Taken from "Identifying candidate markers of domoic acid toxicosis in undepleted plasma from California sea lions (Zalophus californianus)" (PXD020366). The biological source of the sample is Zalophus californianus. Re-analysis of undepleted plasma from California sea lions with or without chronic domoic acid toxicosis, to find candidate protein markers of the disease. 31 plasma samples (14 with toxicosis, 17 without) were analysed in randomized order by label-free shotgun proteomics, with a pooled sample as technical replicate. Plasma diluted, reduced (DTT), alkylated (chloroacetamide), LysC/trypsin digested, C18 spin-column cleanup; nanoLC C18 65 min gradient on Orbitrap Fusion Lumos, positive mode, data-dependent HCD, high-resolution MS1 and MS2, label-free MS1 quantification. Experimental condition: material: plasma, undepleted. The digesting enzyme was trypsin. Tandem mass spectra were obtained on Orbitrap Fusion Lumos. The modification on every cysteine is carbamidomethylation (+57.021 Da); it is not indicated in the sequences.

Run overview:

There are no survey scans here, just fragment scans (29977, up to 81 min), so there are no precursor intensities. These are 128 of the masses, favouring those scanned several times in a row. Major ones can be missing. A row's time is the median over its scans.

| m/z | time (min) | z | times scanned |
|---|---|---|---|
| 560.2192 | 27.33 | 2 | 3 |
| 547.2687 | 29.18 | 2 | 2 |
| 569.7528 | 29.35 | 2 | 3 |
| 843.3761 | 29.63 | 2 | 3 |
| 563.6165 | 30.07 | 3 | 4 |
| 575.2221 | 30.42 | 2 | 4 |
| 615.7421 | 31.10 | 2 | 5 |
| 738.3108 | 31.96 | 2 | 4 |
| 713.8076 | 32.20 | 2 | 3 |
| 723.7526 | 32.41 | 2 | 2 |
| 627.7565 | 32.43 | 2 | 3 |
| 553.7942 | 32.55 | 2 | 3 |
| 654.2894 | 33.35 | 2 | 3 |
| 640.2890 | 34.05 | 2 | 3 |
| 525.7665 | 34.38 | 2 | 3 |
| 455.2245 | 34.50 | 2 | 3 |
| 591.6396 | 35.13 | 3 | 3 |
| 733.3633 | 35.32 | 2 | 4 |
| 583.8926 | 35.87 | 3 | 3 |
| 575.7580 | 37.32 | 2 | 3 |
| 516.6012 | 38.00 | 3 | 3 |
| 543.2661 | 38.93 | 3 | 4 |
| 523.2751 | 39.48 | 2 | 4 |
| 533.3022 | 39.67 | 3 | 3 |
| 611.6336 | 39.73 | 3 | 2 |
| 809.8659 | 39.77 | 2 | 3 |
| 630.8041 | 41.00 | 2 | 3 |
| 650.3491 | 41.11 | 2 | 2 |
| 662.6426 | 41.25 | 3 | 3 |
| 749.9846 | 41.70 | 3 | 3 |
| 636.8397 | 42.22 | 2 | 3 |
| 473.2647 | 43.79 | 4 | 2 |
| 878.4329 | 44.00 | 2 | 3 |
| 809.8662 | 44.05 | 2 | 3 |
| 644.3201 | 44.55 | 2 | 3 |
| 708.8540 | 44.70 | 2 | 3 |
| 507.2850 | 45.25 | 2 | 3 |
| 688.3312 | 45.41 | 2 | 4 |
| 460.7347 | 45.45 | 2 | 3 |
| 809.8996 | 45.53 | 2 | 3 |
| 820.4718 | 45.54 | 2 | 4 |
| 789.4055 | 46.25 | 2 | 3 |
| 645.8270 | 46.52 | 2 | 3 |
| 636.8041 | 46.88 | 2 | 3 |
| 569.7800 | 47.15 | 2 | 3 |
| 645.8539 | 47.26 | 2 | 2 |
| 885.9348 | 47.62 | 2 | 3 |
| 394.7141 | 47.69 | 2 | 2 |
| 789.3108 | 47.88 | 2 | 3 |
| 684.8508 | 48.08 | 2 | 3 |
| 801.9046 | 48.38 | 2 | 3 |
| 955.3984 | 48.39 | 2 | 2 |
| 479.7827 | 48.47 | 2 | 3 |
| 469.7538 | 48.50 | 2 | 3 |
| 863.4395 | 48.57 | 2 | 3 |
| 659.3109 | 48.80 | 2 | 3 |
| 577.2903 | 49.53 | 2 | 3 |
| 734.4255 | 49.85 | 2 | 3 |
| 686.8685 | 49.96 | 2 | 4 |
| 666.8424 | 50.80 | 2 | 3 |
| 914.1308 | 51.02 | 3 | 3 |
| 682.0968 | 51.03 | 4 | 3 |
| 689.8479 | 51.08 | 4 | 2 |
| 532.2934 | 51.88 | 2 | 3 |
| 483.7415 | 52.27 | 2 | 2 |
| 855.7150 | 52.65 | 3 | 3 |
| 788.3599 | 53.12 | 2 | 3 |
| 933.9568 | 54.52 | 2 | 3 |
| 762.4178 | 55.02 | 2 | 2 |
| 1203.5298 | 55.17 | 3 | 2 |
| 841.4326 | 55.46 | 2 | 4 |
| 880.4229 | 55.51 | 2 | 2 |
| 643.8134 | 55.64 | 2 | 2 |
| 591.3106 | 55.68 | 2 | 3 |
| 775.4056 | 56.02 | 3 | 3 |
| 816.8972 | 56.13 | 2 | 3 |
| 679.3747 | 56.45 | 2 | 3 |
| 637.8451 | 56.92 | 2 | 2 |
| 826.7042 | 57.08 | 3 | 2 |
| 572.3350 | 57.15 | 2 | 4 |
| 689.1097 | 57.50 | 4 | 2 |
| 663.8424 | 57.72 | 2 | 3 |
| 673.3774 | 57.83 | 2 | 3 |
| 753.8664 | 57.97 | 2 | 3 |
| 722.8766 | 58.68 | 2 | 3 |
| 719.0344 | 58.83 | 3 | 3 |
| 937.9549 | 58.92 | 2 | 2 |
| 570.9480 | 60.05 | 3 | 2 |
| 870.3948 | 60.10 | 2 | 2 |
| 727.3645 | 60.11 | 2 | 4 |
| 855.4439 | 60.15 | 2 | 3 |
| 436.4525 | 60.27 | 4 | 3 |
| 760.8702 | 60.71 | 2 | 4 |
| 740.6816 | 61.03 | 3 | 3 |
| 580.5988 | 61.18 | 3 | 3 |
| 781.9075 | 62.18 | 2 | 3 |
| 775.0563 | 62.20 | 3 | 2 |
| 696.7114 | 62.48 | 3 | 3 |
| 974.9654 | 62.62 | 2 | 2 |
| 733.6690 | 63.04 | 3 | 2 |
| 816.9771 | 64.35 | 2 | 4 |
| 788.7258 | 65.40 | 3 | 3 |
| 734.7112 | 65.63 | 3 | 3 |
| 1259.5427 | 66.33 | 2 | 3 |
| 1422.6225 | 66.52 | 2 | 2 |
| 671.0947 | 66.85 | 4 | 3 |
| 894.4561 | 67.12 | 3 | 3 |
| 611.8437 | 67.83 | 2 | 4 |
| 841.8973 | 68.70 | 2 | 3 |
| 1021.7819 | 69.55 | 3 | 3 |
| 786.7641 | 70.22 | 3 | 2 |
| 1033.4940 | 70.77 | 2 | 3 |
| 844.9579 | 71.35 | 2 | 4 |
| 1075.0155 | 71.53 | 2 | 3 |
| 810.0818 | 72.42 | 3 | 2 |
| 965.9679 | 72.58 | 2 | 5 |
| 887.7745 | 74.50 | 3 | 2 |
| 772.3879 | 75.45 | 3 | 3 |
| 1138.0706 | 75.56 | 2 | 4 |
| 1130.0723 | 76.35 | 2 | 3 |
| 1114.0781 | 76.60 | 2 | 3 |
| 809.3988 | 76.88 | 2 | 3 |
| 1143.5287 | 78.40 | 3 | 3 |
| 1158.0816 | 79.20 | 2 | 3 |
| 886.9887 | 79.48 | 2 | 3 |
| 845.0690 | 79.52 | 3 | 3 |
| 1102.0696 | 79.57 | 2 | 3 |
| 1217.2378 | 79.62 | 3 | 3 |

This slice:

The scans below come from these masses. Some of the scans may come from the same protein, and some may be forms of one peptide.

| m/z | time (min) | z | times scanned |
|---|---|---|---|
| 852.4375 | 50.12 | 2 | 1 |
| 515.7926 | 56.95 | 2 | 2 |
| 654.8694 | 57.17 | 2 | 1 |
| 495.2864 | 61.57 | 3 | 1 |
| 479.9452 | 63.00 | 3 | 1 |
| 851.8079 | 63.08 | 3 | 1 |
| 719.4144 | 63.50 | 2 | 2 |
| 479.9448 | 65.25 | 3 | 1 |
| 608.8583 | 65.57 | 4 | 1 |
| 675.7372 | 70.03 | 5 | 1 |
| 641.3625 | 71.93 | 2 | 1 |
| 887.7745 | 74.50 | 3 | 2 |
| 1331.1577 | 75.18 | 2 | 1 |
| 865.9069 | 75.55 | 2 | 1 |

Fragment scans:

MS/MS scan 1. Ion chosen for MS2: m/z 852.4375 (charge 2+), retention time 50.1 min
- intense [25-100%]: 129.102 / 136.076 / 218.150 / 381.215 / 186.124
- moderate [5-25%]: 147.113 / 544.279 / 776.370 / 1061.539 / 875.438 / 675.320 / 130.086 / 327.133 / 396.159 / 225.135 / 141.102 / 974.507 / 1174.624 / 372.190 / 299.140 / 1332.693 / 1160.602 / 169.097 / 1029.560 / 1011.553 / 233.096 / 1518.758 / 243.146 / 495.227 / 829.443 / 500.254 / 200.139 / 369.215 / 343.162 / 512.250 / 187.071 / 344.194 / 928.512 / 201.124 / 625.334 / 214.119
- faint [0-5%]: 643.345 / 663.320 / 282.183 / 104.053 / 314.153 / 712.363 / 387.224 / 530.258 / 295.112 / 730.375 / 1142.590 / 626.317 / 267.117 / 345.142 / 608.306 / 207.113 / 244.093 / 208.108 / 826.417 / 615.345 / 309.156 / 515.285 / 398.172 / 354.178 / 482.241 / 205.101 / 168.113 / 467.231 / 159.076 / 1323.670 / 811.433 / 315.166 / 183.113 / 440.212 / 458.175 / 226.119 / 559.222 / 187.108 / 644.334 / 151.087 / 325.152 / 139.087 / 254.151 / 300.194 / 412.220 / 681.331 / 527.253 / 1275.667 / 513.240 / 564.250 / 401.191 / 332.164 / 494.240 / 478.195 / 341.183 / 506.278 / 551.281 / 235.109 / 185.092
Matches: {"GKGEGTLSVVTMYYAK": "99%"}
Protein: Complement C3 (C3, A0A6J2C6Z1)
Annotation: {"Imm-M": 104.053, "y1-H2O": 129.102, "y1-NH3": 130.086, "Imm-Y": 136.076, "y1": 147.113, "GT internal": 159.076, "b2-H2O": 168.113, "b2-NH3": 169.097, "b2": 186.124, "GE internal": 187.071, "SV internal": 187.108, "y2-H2O": 200.139, "y2-NH3": 201.124, "TM-CO internal": 205.101, "YA-CO internal": 207.113, "y2": 218.150, "b3-H2O": 225.135, "b3-NH3": 226.119, "TM internal": 233.096, "YA internal": 235.109, "b3": 243.146, "GEG internal": 244.093, "MY-CO internal": 267.117, "LSV-H2O internal": 282.183, "MY internal": 295.112, "YY-CO internal": 299.140, "LSV internal": 300.194, "VTM-H2O internal": 314.153, "KGE internal": 315.166, "YY internal": 327.133, "VTM internal": 332.164, "a4": 344.194, "GEGT internal": 345.142, "b4-H2O": 354.178, "b4": 372.190, "y3": 381.215, "SVVT internal": 387.224, "TMY internal": 396.159, "YYA internal": 398.172, "MYY internal": 458.175, "VTMY internal": 495.227, "b11-H2O²⁺": 506.278, "b6-H2O": 512.250, "b11²⁺": 515.285, "y4-NH3": 527.253, "b6": 530.258, "y4": 544.279, "TMYY internal": 559.222, "a7": 615.345, "b7-H2O": 625.334, "b7-NH3": 626.317, "b7": 643.345, "y5": 675.320, "b8-H2O": 712.363, "b8": 730.375, "y6": 776.370, "b9-H2O": 811.433, "b9": 829.443, "y7": 875.438, "b10": 928.512, "y8": 974.507, "b11-H2O": 1011.553, "b11": 1029.560, "y9": 1061.539, "b12-H2O": 1142.590, "b12": 1160.602, "y10": 1174.624, "y11": 1275.667, "b13": 1323.670, "y12": 1332.693, "y14": 1518.758}

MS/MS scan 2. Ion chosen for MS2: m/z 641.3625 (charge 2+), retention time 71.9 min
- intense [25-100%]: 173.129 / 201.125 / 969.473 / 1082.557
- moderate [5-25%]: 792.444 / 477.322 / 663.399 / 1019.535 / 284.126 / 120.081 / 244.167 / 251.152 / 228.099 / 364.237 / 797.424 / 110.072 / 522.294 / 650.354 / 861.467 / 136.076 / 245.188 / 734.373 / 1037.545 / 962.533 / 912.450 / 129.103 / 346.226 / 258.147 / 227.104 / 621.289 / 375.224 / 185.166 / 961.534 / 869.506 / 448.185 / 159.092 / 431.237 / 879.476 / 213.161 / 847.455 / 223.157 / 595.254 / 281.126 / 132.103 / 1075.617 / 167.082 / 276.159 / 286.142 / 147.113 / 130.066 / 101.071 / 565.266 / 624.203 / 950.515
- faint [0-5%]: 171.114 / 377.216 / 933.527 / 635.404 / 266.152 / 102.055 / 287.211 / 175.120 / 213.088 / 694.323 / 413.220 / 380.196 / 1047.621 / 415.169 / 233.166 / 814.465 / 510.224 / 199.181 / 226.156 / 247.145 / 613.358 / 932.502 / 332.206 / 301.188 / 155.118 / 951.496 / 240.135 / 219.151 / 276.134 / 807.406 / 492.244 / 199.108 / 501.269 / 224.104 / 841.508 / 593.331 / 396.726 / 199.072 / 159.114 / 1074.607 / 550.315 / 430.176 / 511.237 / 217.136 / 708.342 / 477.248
Matches: {"HLILWESASLL": "99%"}
Protein: Complement C3 (C3, A0A6J2C6Z1)
Annotation: {"Imm-E": 102.055, "Imm-H": 110.072, "y1": 132.103, "Imm-W": 159.092, "a2": 223.157, "y2": 245.188, "b2": 251.152, "b5²⁺": 332.206, "b3-H2O": 346.226, "b3": 364.237, "b6²⁺": 396.726, "b7-H2O²⁺": 431.237, "b4": 477.322, "a5": 635.404, "b5": 663.399, "b6": 792.444, "b7-H2O": 861.467, "b7": 879.476, "b8-H2O": 932.502, "b8": 950.515, "b9-H2O": 1019.535, "b9": 1037.545}

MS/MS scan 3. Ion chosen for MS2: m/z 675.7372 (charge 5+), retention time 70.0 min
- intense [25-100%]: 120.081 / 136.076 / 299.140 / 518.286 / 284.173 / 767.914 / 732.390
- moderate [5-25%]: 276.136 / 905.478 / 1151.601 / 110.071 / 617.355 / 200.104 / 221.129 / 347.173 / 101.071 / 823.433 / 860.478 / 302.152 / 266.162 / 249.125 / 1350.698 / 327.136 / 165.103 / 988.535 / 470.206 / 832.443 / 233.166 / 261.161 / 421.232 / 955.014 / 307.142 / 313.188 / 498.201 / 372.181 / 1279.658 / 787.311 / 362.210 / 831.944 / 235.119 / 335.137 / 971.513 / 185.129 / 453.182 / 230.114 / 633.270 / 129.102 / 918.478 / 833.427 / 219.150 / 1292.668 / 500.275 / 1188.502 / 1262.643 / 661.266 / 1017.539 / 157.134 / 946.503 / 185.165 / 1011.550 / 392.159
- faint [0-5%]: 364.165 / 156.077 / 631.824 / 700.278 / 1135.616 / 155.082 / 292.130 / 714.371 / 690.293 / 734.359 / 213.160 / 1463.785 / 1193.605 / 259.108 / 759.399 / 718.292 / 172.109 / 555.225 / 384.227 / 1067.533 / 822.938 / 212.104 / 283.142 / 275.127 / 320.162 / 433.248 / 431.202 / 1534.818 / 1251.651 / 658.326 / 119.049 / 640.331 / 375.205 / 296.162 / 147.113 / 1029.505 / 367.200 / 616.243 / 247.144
Matches: {"YYGGGYGSTQATFLVFQALAQYQKDVPHHK": "99%"}
Protein: Complement C3 (C3, A0A6J2C6Z1)
Annotation: {"Imm-Q": 101.071, "Imm-H": 110.071, "Imm-F": 120.081, "y1-H2O": 129.102, "Imm-Y": 136.076, "y1": 147.113, "AL-CO internal": 157.134, "QA-CO internal": 172.109, "AL internal": 185.129, "LV-CO internal": 185.165, "QA internal": 200.104, "TQ-H2O internal": 212.104, "LV internal": 213.160, "VF-CO internal": 219.150, "TF-CO internal": 221.129, "TQ internal": 230.114, "FL-CO internal": 233.166, "PH internal": 235.119, "VF internal": 247.144, "TF internal": 249.125, "FL internal": 261.161, "y2-H2O": 266.162, "HH internal": 275.127, "FQ internal": 276.136, "y2": 284.173, "QY internal": 292.130, "a2": 299.140, "ATF-H2O internal": 302.152, "QAL internal": 313.188, "ATF internal": 320.162, "b2": 327.136, "YGGG internal": 335.137, "FQA internal": 347.173, "TFL internal": 362.210, "PHH internal": 372.181, "VFQ internal": 375.205, "QALA internal": 384.227, "y3": 421.232, "ATFL internal": 433.248, "a5": 470.206, "b5": 498.201, "y4-H2O": 500.275, "y4": 518.286, "y5": 617.355, "y10-NH3²⁺": 631.824, "a6": 633.270, "y10²⁺": 640.331, "b6": 661.266, "a7": 690.293, "b7-H2O": 700.278, "y6-H2O": 714.371, "b7": 718.292, "y6": 732.390, "y13-NH3²⁺": 759.399, "y13²⁺": 767.914, "b8-H2O": 787.311, "y14-H2O²⁺": 822.938, "y14-NH3²⁺": 823.433, "y14²⁺": 831.944, "y14²⁺ M+1": 832.443, "y7": 860.478, "y15²⁺": 905.478, "y16-NH3²⁺": 946.503, "y16²⁺": 955.014, "y8-NH3": 971.513, "y8": 988.535, "y17²⁺": 1011.550, "y19²⁺": 1135.616, "y9": 1151.601, "b12-H2O": 1188.502, "y10-NH3": 1262.643, "y10": 1279.658, "y11": 1350.698, "y12": 1463.785, "y13": 1534.818}

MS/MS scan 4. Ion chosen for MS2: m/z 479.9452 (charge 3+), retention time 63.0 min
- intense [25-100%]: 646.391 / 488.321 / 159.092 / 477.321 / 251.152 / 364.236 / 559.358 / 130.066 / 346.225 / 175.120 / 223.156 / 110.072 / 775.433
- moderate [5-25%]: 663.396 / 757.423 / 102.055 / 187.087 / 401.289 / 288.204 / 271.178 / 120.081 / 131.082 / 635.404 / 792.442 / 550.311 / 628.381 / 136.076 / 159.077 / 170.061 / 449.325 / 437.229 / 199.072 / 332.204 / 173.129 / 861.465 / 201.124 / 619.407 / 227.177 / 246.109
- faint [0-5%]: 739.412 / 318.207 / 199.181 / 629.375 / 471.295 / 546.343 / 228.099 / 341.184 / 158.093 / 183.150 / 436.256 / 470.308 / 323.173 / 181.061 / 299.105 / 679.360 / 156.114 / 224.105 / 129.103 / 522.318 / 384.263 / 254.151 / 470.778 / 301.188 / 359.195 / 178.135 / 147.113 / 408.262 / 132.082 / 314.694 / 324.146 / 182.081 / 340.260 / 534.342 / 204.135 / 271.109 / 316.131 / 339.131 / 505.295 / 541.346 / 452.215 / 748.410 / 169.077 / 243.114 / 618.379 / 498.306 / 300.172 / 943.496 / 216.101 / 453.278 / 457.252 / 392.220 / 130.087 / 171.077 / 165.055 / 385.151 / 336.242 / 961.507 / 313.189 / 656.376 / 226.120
Against scan 2, this peptide measures about 156.10 Da heavier. Shared peaks include that scan's b2, b3, b4, b5, b5²⁺ and b6. Moved by the same mass: that scan's y1 to 288.204 (y2 here), y2 to 401.289 (y3 here).
Matches: {"HLILWESASLLR": "99%"}
Protein: Complement C3 (C3, A0A6J2C6Z1)
Annotation: {"Imm-E": 102.055, "Imm-H": 110.072, "SA-CO internal": 131.082, "y1-NH3": 158.093, "SA internal": 159.077, "Imm-W": 159.092, "SL-CO internal": 173.129, "y1": 175.120, "LI-CO internal": 199.181, "SL internal": 201.124, "a2": 223.156, "LI internal": 227.177, "SAS-H2O internal": 228.099, "SAS internal": 246.109, "b2": 251.152, "y2-NH3": 271.178, "y2": 288.204, "LW internal": 300.172, "y6-H2O²⁺": 314.694, "WE internal": 316.131, "b5²⁺": 332.204, "a3": 336.242, "LIL internal": 340.260, "b3-H2O": 346.225, "SASL internal": 359.195, "b3": 364.236, "y3-NH3": 384.263, "y3": 401.289, "a4": 449.325, "y4-H2O": 470.308, "y4-NH3": 471.295, "b4": 477.321, "y4": 488.321, "y5-H2O": 541.346, "y5": 559.358, "y6-H2O": 628.381, "a5": 635.404, "y6": 646.391, "b5": 663.396, "y7-H2O": 757.423, "y7": 775.433, "b6": 792.442, "b7-H2O": 861.465, "y8-H2O": 943.496, "y8": 961.507}

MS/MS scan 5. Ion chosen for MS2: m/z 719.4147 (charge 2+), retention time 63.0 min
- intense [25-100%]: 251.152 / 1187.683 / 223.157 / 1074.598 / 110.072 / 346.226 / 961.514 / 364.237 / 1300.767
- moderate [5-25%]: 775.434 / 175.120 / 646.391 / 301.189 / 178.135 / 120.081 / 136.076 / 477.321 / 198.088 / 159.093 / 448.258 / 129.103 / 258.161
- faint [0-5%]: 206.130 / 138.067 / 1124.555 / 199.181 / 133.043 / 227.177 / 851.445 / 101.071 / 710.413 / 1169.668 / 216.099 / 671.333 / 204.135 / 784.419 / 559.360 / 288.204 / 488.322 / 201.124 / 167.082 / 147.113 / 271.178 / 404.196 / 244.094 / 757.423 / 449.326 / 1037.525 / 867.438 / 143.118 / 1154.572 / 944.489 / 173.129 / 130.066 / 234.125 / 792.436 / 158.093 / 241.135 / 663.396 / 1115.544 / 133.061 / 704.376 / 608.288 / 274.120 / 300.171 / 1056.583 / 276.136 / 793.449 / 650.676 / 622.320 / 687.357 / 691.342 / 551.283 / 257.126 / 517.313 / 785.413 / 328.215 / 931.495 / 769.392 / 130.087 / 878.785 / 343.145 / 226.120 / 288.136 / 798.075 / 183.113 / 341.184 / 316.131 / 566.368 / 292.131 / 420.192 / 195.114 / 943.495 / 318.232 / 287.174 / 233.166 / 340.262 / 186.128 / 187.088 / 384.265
Same neutral mass as scan 4, at another charge and at about the same time. Recurring here: that scan's b6, y1, y2, y4, y5, y6, y7 and y8.
Matches: {"HLILWESASLLR": "99%"}
Protein: Complement C3 (C3, A0A6J2C6Z1)
Annotation: {"Imm-H": 110.072, "y1-NH3": 158.093, "Imm-W": 159.093, "SL-CO internal": 173.129, "y1": 175.120, "SL-H2O internal": 183.113, "LI-CO internal": 199.181, "SL internal": 201.124, "a2": 223.157, "LI internal": 227.177, "b2": 251.152, "y2-NH3": 271.178, "WE-CO internal": 288.136, "y2": 288.204, "LW internal": 300.171, "WE internal": 316.131, "LIL internal": 340.262, "b3-H2O": 346.226, "b3": 364.237, "y3-NH3": 384.265, "a4": 449.326, "b4": 477.321, "y4": 488.322, "y5": 559.360, "y6": 646.391, "b5": 663.396, "precursor-H2O²⁺": 710.413, "y7-H2O": 757.423, "y7": 775.434, "b6": 792.436, "y8-H2O": 943.495, "y8-NH3": 944.489, "y8": 961.514, "y9-H2O": 1056.583, "y9": 1074.598, "y10-H2O": 1169.668, "y10": 1187.683, "y11": 1300.767}

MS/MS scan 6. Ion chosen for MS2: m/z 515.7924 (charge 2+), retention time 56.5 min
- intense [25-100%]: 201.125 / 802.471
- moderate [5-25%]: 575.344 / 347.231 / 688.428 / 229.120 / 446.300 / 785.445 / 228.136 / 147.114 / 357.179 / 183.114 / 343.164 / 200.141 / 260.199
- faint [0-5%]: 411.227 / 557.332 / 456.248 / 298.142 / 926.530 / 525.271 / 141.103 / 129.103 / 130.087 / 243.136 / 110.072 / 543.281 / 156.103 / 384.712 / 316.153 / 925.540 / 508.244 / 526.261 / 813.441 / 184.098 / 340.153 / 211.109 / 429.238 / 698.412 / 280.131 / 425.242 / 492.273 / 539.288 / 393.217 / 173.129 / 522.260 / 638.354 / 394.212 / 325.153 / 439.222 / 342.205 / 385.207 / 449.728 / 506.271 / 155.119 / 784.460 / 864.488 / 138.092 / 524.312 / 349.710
Matches: {"DLNLEVSIK": "99%"}
Protein: Complement C3 (C3, A0A6J2C6Z1)
Annotation: {"y1-H2O": 129.103, "y1-NH3": 130.087, "y1": 147.114, "LN-CO internal": 200.141, "a2": 201.125, "b2-H2O": 211.109, "LN internal": 228.136, "b2": 229.120, "LE internal": 243.136, "y2": 260.199, "EVS-H2O internal": 298.142, "EVS internal": 316.153, "b3-H2O": 325.153, "LEV internal": 342.205, "b3": 343.164, "y3": 347.231, "NLE internal": 357.179, "LEVS internal": 429.238, "b4-NH3": 439.222, "y4": 446.300, "b4": 456.248, "y5-H2O": 557.332, "y5": 575.344, "y6": 688.428, "y7-H2O": 784.460, "y7-NH3": 785.445, "y7": 802.471}

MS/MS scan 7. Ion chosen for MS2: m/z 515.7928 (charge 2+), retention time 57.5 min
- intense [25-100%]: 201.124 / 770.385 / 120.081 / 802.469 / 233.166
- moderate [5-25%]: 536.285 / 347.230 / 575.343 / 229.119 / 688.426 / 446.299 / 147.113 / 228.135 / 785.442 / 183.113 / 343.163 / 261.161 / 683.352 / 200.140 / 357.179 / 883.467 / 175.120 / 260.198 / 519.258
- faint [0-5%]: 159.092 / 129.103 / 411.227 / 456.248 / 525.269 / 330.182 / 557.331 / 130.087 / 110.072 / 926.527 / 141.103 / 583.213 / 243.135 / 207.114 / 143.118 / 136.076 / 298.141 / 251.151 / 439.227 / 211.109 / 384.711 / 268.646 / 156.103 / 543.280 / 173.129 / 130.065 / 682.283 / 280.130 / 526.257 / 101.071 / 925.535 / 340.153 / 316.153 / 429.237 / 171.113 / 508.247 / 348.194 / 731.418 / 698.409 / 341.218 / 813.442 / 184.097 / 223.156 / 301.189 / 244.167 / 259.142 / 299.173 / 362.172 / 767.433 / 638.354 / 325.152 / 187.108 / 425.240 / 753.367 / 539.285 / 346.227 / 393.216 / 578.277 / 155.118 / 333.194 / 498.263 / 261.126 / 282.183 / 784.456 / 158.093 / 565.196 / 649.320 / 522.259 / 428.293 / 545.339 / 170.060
The same precursor as scan 6. The peaks in common include that scan's b4, y1, y2, y3, y4, y5, y6 and y7.
Matches: {"DLNLEVSIK": "99%"}
Protein: Complement C3 (C3, A0A6J2C6Z1)
Annotation: {"y1-H2O": 129.103, "y1-NH3": 130.087, "y1": 147.113, "VS internal": 187.108, "LN-CO internal": 200.140, "a2": 201.124, "b2-H2O": 211.109, "LN internal": 228.135, "b2": 229.119, "LE internal": 243.135, "y2": 260.198, "EVS-H2O internal": 298.141, "EVS internal": 316.153, "b3-H2O": 325.152, "LNL internal": 341.218, "b3": 343.163, "y3": 347.230, "NLE internal": 357.179, "y4-H2O": 428.293, "LEVS internal": 429.237, "y4": 446.299, "b4": 456.248, "y5-H2O": 557.331, "y5": 575.343, "y6": 688.426, "y7-H2O": 784.456, "y7-NH3": 785.442, "y7": 802.469}

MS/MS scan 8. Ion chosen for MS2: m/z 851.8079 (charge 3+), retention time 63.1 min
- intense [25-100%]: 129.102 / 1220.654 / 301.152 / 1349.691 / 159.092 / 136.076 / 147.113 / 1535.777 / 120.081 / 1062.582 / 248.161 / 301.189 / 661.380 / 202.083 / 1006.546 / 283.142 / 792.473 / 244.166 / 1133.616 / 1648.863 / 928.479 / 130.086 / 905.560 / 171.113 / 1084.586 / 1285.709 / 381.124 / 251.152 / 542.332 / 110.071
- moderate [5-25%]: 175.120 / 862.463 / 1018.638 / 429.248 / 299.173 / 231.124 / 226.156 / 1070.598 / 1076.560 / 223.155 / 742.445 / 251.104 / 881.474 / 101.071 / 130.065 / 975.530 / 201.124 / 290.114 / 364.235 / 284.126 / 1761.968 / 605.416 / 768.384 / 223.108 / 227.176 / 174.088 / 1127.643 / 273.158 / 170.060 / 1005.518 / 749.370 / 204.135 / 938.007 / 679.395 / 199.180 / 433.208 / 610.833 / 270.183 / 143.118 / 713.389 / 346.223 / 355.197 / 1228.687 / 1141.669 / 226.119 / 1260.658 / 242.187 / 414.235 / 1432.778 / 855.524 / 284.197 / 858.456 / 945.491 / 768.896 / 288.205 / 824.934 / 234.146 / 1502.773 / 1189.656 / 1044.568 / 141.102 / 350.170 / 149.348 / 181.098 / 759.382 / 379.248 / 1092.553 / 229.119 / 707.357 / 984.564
Matches: {"NSVIKHLILWESASLLRSEETK": "99%"}
Protein: Complement C3 (C3, A0A6J2C6Z1)
Annotation: {"Imm-H": 110.071, "y1-H2O": 129.102, "y1-NH3": 130.086, "y1": 147.113, "Imm-W": 159.092, "a2": 174.088, "LI-CO internal": 199.180, "SL internal": 201.124, "b2": 202.083, "HL-CO internal": 223.155, "LI internal": 227.176, "IK internal": 242.187, "y2": 248.161, "HL internal": 251.152, "a3": 273.158, "b3-H2O": 283.142, "b3-NH3": 284.126, "b3": 301.152, "HLI internal": 364.235, "IKH internal": 379.248, "b4": 414.235, "b5": 542.332, "y11²⁺": 610.833, "b6-H2O": 661.380, "b6": 679.395, "y6": 749.370, "y13-H2O²⁺": 759.382, "y13²⁺": 768.384, "b7": 792.473, "y14²⁺": 824.934, "y7": 862.463, "y15²⁺": 881.474, "b8": 905.560, "y16²⁺": 938.007, "y17²⁺": 1006.546, "b9": 1018.638, "y9-H2O": 1044.568, "y9": 1062.582, "y18²⁺": 1070.598, "y10": 1133.616, "y11": 1220.654, "y12": 1349.691, "y13": 1535.777, "y14": 1648.863, "y15": 1761.968}

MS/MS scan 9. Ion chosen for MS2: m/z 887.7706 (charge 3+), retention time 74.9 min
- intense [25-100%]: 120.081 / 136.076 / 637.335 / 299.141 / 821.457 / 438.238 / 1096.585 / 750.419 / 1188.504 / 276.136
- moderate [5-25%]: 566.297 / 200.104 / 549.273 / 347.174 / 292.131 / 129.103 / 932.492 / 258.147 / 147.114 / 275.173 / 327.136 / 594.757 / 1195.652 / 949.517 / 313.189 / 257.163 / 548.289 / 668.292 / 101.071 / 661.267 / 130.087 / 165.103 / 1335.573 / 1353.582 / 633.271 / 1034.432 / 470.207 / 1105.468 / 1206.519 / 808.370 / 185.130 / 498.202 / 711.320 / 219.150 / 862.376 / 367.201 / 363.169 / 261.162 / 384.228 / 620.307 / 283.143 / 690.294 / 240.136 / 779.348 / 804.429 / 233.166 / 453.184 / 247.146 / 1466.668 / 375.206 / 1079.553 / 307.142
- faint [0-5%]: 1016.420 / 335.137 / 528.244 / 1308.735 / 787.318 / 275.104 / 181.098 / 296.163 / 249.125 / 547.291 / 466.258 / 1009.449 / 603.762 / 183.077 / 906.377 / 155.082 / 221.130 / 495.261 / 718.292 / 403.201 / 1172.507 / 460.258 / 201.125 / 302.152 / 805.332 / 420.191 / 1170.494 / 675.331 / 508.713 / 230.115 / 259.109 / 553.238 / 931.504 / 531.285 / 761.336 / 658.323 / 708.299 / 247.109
Compared with scan 3, this peptide measures about 713.36 Da lighter. Shared peaks include that scan's b2, b5, b6, b7 and y1. Shifted by that mass: that scan's y8 to 275.173 (y2 here), y9 to 438.238 (y3 here), y10 to 566.297 (y4 here), y11 to 637.335 (y5 here), y12 to 750.419 (y6 here).
Matches: {"YYGGGYGSTQATFLVFQALAQYQK": "99%"}
Protein: Complement C3 (C3, A0A6J2C6Z1)
Annotation: {"Imm-Q": 101.071, "Imm-F": 120.081, "y1-H2O": 129.103, "y1-NH3": 130.087, "Imm-Y": 136.076, "y1": 147.114, "AL internal": 185.130, "QA internal": 200.104, "VF-CO internal": 219.150, "TF-CO internal": 221.130, "TQ internal": 230.115, "FL-CO internal": 233.166, "VF internal": 247.146, "TF internal": 249.125, "y2-H2O": 257.163, "y2-NH3": 258.147, "FL internal": 261.162, "y2": 275.173, "FQ internal": 276.136, "QY internal": 292.131, "a2": 299.141, "QAL internal": 313.189, "b2": 327.136, "YGGG internal": 335.137, "FQA internal": 347.174, "AQY internal": 363.169, "y6-NH3²⁺": 367.201, "VFQ internal": 375.206, "QALA internal": 384.228, "QYQ internal": 420.191, "y3": 438.238, "FQAL internal": 460.258, "a5": 470.207, "b5": 498.202, "y4-H2O": 548.289, "y4-NH3": 549.273, "y4": 566.297, "y5-NH3": 620.307, "a6": 633.271, "y5": 637.335, "b6": 661.267, "a7": 690.294, "b7": 718.292, "y6": 750.419, "y7-NH3": 804.429, "y7": 821.457, "b9": 906.377, "y8-NH3": 932.492, "y8": 949.517, "b10-H2O": 1016.420, "b10": 1034.432, "y9-NH3": 1079.553, "y9": 1096.585, "b11": 1105.468, "b12-H2O": 1188.504, "y10": 1195.652, "b12": 1206.519, "y11": 1308.735, "b13-H2O": 1335.573, "b13": 1353.582, "b14": 1466.668}

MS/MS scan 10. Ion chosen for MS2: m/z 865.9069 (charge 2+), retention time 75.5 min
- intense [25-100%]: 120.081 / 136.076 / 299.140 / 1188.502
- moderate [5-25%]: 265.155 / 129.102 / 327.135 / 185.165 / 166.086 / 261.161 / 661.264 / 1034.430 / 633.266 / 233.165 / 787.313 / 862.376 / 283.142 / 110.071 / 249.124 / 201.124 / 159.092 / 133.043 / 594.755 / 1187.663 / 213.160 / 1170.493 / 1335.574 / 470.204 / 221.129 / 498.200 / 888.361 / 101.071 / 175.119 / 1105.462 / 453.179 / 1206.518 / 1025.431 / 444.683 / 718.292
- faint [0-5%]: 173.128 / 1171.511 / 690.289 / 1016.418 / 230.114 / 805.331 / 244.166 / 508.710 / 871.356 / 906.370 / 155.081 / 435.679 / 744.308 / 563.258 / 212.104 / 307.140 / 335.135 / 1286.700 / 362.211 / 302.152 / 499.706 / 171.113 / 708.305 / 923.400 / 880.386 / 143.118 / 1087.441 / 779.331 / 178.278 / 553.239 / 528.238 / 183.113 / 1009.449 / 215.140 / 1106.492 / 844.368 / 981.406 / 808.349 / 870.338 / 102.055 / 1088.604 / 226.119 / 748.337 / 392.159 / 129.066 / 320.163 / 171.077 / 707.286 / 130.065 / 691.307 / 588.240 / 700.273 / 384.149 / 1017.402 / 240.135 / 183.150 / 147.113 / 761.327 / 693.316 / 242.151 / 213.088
Compared with scan 9, this peptide measures about 930.49 Da lighter. The peaks in common include scan 9's b2, b5, b6, b7, b9, b10, b11 and b12. Moved by the same mass: that scan's y10 to 265.155 (y2 here).
Matches: {"YYGGGYGSTQATFLVF": "99%"}
Protein: Complement C3 (C3, A0A6J2C6Z1)
Annotation: {"Imm-Q": 101.071, "Imm-F": 120.081, "Imm-Y": 136.076, "y1": 166.086, "LV-CO internal": 185.165, "TQ-H2O internal": 212.104, "LV internal": 213.160, "TF-CO internal": 221.129, "TQ internal": 230.114, "FL-CO internal": 233.165, "TF internal": 249.124, "FL internal": 261.161, "y2": 265.155, "a2": 299.140, "ATF-H2O internal": 302.152, "ATF internal": 320.163, "b2": 327.135, "YGGG internal": 335.135, "TFL internal": 362.211, "b3": 384.149, "a5": 470.204, "b5": 498.200, "a6": 633.266, "b6": 661.264, "a7": 690.289, "b7-H2O": 700.273, "b7": 718.292, "b8-H2O": 787.313, "b8": 805.331, "b9-H2O": 888.361, "b9": 906.370, "b10-H2O": 1016.418, "b10-NH3": 1017.402, "b10": 1034.430, "b11-H2O": 1087.441, "b11": 1105.462, "b12-H2O": 1188.502, "b12": 1206.518, "b13-H2O": 1335.574}

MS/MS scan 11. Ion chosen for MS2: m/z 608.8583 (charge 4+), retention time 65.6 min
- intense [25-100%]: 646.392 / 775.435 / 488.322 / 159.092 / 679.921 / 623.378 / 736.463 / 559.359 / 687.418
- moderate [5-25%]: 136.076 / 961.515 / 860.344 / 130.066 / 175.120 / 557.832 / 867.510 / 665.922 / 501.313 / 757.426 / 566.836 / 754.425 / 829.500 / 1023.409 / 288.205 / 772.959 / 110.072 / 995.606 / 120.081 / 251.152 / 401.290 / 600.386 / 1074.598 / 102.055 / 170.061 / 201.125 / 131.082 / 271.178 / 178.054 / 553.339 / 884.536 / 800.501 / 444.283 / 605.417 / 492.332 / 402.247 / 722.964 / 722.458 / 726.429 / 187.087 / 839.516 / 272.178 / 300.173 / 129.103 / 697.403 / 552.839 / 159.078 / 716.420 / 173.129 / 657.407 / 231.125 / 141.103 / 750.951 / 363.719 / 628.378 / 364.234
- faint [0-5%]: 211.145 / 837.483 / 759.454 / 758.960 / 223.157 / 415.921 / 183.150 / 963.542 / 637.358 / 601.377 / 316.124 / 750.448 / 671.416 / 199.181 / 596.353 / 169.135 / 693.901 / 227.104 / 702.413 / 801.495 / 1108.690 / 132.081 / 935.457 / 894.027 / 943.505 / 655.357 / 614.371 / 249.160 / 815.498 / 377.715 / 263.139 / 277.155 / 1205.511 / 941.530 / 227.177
Compared with scan 5, the neutral mass is about 994.59 Da heavier. Recurring here: that scan's y1, y2, y4, y5, y6, y7, y8 and y9.
Matches: {"LPSRNSVIKHLILWESASLLR": "99%"}
Protein: Complement C3 (C3, A0A6J2C6Z1)
Annotation: {"Imm-E": 102.055, "Imm-H": 110.072, "SA-CO internal": 131.082, "SA internal": 159.078, "Imm-W": 159.092, "SL-CO internal": 173.129, "y1": 175.120, "a2": 183.150, "LI-CO internal": 199.181, "SL internal": 201.125, "b2": 211.145, "HL-CO internal": 223.157, "LI internal": 227.177, "HL internal": 251.152, "y2-NH3": 271.178, "LW-CO internal": 272.178, "y2": 288.205, "LW internal": 300.173, "HLI internal": 364.234, "b7²⁺": 377.715, "y3": 401.290, "b11³⁺": 415.921, "y4": 488.322, "IKHL internal": 492.332, "b14³⁺": 553.339, "b10-H2O²⁺": 557.832, "y5": 559.359, "b10²⁺": 566.836, "b15³⁺": 596.353, "b11-H2O²⁺": 614.371, "b11²⁺": 623.378, "y6-H2O": 628.378, "y6": 646.392, "b6": 655.357, "b12²⁺": 679.921, "a7": 726.429, "b13²⁺": 736.463, "b7": 754.425, "y7-H2O": 757.426, "y7": 775.435, "b14²⁺": 829.500, "a8": 839.516, "b8": 867.510, "b15²⁺": 894.027, "y8-H2O": 943.505, "y8": 961.515, "b9": 995.606, "y9": 1074.598}

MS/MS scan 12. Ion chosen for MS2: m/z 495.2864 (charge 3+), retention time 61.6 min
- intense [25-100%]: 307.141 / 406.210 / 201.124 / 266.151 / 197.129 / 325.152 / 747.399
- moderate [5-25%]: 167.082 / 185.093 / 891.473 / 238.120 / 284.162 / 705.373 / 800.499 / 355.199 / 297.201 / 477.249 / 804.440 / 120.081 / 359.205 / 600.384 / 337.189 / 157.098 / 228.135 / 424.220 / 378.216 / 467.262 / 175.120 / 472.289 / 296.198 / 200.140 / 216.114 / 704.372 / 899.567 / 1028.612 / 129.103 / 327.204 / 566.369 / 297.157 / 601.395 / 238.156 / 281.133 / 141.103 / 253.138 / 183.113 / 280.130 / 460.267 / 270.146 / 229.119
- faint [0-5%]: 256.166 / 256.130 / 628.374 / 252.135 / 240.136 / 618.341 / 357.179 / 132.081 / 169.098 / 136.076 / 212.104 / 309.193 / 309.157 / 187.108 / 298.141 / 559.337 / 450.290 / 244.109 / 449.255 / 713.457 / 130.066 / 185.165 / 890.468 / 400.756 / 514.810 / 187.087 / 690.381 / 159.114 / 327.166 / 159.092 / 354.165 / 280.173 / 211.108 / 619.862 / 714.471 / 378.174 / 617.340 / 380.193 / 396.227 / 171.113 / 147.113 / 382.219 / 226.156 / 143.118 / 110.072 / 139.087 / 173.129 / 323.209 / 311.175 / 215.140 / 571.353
Against scan 7, the neutral mass is about 453.27 Da heavier. The peaks in common include that scan's b2. Shifted by that mass: that scan's y1 to 600.384 (y5 here), y3 to 800.499 (y7 here), y4 to 899.567 (y8 here), y5 to 1028.612 (y9 here).
Matches: {"DLNLEVSIKLPSR": "99%"}
Protein: Complement C3 (C3, A0A6J2C6Z1)
Annotation: {"y1": 175.120, "a2": 201.124, "b2-H2O": 211.108, "y4-NH3²⁺": 228.135, "b2": 229.119, "b3-H2O": 325.152, "y3": 359.205, "y7²⁺": 400.756, "y8²⁺": 450.290, "y4": 472.289, "y9²⁺": 514.810, "y10²⁺": 571.353, "y5": 600.384, "y11-NH3²⁺": 619.862, "y11²⁺": 628.374, "y7": 800.499, "y8": 899.567, "y9": 1028.612}

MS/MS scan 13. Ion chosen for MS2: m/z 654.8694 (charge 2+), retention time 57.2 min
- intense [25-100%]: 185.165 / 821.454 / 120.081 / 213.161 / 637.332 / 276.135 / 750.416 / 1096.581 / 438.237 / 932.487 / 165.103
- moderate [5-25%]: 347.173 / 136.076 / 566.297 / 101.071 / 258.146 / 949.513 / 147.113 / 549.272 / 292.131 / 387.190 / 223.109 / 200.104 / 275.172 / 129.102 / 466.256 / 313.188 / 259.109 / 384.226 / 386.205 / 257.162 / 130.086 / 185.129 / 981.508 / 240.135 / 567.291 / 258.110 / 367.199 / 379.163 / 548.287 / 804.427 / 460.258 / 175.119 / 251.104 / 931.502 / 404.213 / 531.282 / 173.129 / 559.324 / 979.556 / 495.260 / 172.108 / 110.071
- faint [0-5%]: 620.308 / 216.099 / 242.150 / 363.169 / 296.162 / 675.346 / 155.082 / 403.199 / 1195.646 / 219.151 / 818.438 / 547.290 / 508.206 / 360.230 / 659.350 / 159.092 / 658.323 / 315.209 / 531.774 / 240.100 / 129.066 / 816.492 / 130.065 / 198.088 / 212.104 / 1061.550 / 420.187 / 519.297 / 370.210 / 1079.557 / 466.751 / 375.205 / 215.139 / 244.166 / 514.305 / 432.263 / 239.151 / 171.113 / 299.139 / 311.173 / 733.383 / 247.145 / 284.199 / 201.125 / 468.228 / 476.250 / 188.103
Against scan 9, this peptide measures about 1352.57 Da lighter. Shared peaks include scan 9's y3, y4, y5, y6, y7, y8, y9 and y10.
Matches: {"LVFQALAQYQK": "99%"}
Protein: Complement C3 (C3, A0A6J2C6Z1)
Annotation: {"Imm-Q": 101.071, "Imm-F": 120.081, "y1-H2O": 129.102, "y1-NH3": 130.086, "Imm-Y": 136.076, "y1": 147.113, "QA-CO internal": 172.108, "AL internal": 185.129, "a2": 185.165, "QA internal": 200.104, "b2": 213.161, "VF-CO internal": 219.151, "VF internal": 247.145, "y2-H2O": 257.162, "y2-NH3": 258.146, "y2": 275.172, "FQ internal": 276.135, "QY internal": 292.131, "QAL internal": 313.188, "FQA internal": 347.173, "b3": 360.230, "AQY internal": 363.169, "y6-NH3²⁺": 367.199, "VFQ internal": 375.205, "QALA internal": 384.226, "QYQ internal": 420.187, "y3": 438.237, "FQAL internal": 460.258, "y8-NH3²⁺": 466.751, "LAQY internal": 476.250, "y4-H2O": 548.287, "y4-NH3": 549.272, "b5": 559.324, "y4": 566.297, "y5-NH3": 620.308, "y5": 637.332, "y6-NH3": 733.383, "y6": 750.416, "y7-NH3": 804.427, "y7": 821.454, "y8-NH3": 932.487, "y8": 949.513, "y9-NH3": 1079.557, "y9": 1096.581, "y10": 1195.646}

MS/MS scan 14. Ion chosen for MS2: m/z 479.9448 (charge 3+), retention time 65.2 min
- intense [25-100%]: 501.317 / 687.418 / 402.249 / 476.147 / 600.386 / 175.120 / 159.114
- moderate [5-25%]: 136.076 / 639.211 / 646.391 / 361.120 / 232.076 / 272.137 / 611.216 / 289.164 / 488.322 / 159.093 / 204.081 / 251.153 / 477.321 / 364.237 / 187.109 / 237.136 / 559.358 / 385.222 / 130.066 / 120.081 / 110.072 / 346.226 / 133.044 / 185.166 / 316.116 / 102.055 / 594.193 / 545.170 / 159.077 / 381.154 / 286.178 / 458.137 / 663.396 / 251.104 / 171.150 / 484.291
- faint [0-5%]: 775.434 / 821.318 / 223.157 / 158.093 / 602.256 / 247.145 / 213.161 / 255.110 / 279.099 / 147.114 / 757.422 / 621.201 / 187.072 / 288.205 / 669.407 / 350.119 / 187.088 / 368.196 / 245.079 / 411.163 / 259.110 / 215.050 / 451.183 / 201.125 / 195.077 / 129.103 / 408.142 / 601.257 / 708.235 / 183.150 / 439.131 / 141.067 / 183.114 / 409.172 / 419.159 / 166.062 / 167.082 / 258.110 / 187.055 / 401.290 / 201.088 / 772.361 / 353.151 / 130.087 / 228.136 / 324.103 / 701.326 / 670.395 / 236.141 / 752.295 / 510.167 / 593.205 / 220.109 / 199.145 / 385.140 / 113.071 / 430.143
Same precursor as scan 4, but 2 min later. The peaks in common include that scan's b5, y1, y2, y3, y4, y5, y6 and y7.
Matches: {"HLILWESASLLR": "99%"}
Protein: Complement C3 (C3, A0A6J2C6Z1)
Annotation: {"Imm-E": 102.055, "Imm-H": 110.072, "y1-NH3": 158.093, "Imm-W": 159.093, "y1": 175.120, "a2": 223.157, "b2": 251.153, "y2": 288.205, "b3-H2O": 346.226, "b3": 364.237, "y3": 401.290, "b4": 477.321, "y4": 488.322, "y5": 559.358, "y6": 646.391, "b5": 663.396, "y7-H2O": 757.422, "y7": 775.434}

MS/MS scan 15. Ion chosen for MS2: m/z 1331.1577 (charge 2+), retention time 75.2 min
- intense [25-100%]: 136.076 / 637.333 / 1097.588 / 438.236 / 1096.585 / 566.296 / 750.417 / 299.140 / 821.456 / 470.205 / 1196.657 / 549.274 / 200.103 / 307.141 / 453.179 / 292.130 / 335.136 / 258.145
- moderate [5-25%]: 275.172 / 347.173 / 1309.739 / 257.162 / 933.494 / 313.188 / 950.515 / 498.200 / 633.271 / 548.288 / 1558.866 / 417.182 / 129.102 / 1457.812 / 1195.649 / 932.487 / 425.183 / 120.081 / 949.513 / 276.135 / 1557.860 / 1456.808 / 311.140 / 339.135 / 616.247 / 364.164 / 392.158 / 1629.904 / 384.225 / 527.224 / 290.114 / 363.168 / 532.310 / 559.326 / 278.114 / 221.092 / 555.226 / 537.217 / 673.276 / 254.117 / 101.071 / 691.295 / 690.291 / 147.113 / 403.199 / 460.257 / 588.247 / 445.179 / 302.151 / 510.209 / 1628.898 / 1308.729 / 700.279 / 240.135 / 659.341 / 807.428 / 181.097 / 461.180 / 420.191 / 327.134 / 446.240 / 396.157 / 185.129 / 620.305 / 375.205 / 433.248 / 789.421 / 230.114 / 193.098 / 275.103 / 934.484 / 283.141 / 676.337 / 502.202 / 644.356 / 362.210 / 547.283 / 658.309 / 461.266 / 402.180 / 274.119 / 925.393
Same neutral mass as scan 9, in a different charge state and at about the same time. The peaks in common include scan 9's y4, y5, y6, y7, y8, y9, y10 and y11.
Matches: {"YYGGGYGSTQATFLVFQALAQYQK": "99%"}
Protein: Complement C3 (C3, A0A6J2C6Z1)
Annotation: {"Imm-Q": 101.071, "Imm-F": 120.081, "y1-H2O": 129.102, "Imm-Y": 136.076, "y1": 147.113, "y2-H2O": 257.162, "y2-NH3": 258.145, "y2": 275.172, "YGG internal": 278.114, "a2": 299.140, "QAL internal": 313.188, "b2": 327.134, "YGGG internal": 335.136, "FQA internal": 347.173, "TFL internal": 362.210, "AQY internal": 363.168, "VFQ internal": 375.205, "QALA internal": 384.225, "QYQ internal": 420.191, "ATFL internal": 433.248, "y3": 438.236, "VFQA internal": 446.240, "FQAL internal": 460.257, "a5": 470.205, "b5": 498.200, "y4-H2O": 548.288, "y4-NH3": 549.274, "y4": 566.296, "y5-NH3": 620.305, "y5": 637.333, "b7-H2O": 700.279, "y6": 750.417, "y7": 821.456, "y8-NH3": 932.487, "y8": 949.513, "y8 M+1": 950.515, "y9": 1096.585, "y9 M+1": 1097.588, "y10": 1195.649, "y11": 1308.729}

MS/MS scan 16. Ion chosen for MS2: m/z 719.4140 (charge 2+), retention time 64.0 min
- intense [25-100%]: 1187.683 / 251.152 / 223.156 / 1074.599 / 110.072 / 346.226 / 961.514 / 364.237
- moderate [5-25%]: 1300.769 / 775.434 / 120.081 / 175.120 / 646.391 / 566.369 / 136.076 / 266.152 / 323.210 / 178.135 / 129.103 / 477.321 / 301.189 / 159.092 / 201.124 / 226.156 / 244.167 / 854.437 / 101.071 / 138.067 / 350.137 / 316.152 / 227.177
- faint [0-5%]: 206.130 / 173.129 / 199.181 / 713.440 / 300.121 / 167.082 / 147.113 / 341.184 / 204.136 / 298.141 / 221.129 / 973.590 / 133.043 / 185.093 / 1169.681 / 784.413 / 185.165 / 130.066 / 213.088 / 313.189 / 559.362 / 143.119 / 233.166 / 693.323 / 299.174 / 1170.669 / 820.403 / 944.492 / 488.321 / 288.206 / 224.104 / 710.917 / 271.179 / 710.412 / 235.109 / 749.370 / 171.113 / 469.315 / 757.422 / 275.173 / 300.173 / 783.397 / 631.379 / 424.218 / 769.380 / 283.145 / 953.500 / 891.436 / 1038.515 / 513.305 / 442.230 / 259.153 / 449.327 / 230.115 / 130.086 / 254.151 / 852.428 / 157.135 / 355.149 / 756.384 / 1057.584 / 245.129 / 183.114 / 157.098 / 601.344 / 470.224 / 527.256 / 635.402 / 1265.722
The same neutral mass as scan 4, in a different charge state. Shared peaks include that scan's b4, y1, y2, y4, y5, y6, y7 and y8.
Matches: {"HLILWESASLLR": "99%"}
Protein: Complement C3 (C3, A0A6J2C6Z1)
Annotation: {"Imm-H": 110.072, "Imm-W": 159.092, "SL-CO internal": 173.129, "y1": 175.120, "SL-H2O internal": 183.114, "LI-CO internal": 199.181, "SL internal": 201.124, "a2": 223.156, "LI internal": 227.177, "b2": 251.152, "y2-NH3": 271.179, "y2": 288.206, "LW internal": 300.173, "b3-H2O": 346.226, "b3": 364.237, "a4": 449.327, "b4": 477.321, "y4": 488.321, "y5": 559.362, "y6": 646.391, "precursor-H2O²⁺": 710.412, "precursor-H2O²⁺ M+1": 710.917, "y7-H2O": 757.422, "y7": 775.434, "y8-NH3": 944.492, "y8": 961.514, "y9": 1074.599, "y10-H2O": 1169.681, "y10": 1187.683, "y11": 1300.769}

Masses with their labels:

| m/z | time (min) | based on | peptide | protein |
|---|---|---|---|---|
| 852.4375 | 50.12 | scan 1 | GKGEGTLSVVTMYYAK | Complement C3 (A0A6J2C6Z1) |
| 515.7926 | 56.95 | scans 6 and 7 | DLNLEVSIK | Complement C3 (A0A6J2C6Z1) |
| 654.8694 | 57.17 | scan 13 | LVFQALAQYQK | Complement C3 (A0A6J2C6Z1) |
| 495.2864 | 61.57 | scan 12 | DLNLEVSIKLPSR | Complement C3 (A0A6J2C6Z1) |
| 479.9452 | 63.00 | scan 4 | HLILWESASLLR | Complement C3 (A0A6J2C6Z1) |
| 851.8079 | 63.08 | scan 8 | NSVIKHLILWESASLLRSEETK | Complement C3 (A0A6J2C6Z1) |
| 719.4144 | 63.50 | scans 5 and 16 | HLILWESASLLR | Complement C3 (A0A6J2C6Z1) |
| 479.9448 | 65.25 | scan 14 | HLILWESASLLR | Complement C3 (A0A6J2C6Z1) |
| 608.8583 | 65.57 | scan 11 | LPSRNSVIKHLILWESASLLR | Complement C3 (A0A6J2C6Z1) |
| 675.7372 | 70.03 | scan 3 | YYGGGYGSTQATFLVFQALAQYQKDVPHHK | Complement C3 (A0A6J2C6Z1) |
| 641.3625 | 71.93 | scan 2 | HLILWESASLL | Complement C3 (A0A6J2C6Z1) |
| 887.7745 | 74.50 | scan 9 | YYGGGYGSTQATFLVFQALAQYQK | Complement C3 (A0A6J2C6Z1) |
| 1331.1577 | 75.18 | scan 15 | YYGGGYGSTQATFLVFQALAQYQK | Complement C3 (A0A6J2C6Z1) |
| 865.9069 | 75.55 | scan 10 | YYGGGYGSTQATFLVF | Complement C3 (A0A6J2C6Z1) |

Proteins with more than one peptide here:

- Scans 1, 2, 3, 4, 5, 6, 7, 8, 9, 10, 11, 12, 13, 14, 15 and 16: 11 peptides of Complement C3 (C3, A0A6J2C6Z1). These scans cover residues 1260-1324 and 1335-1350 of its 1661 residues.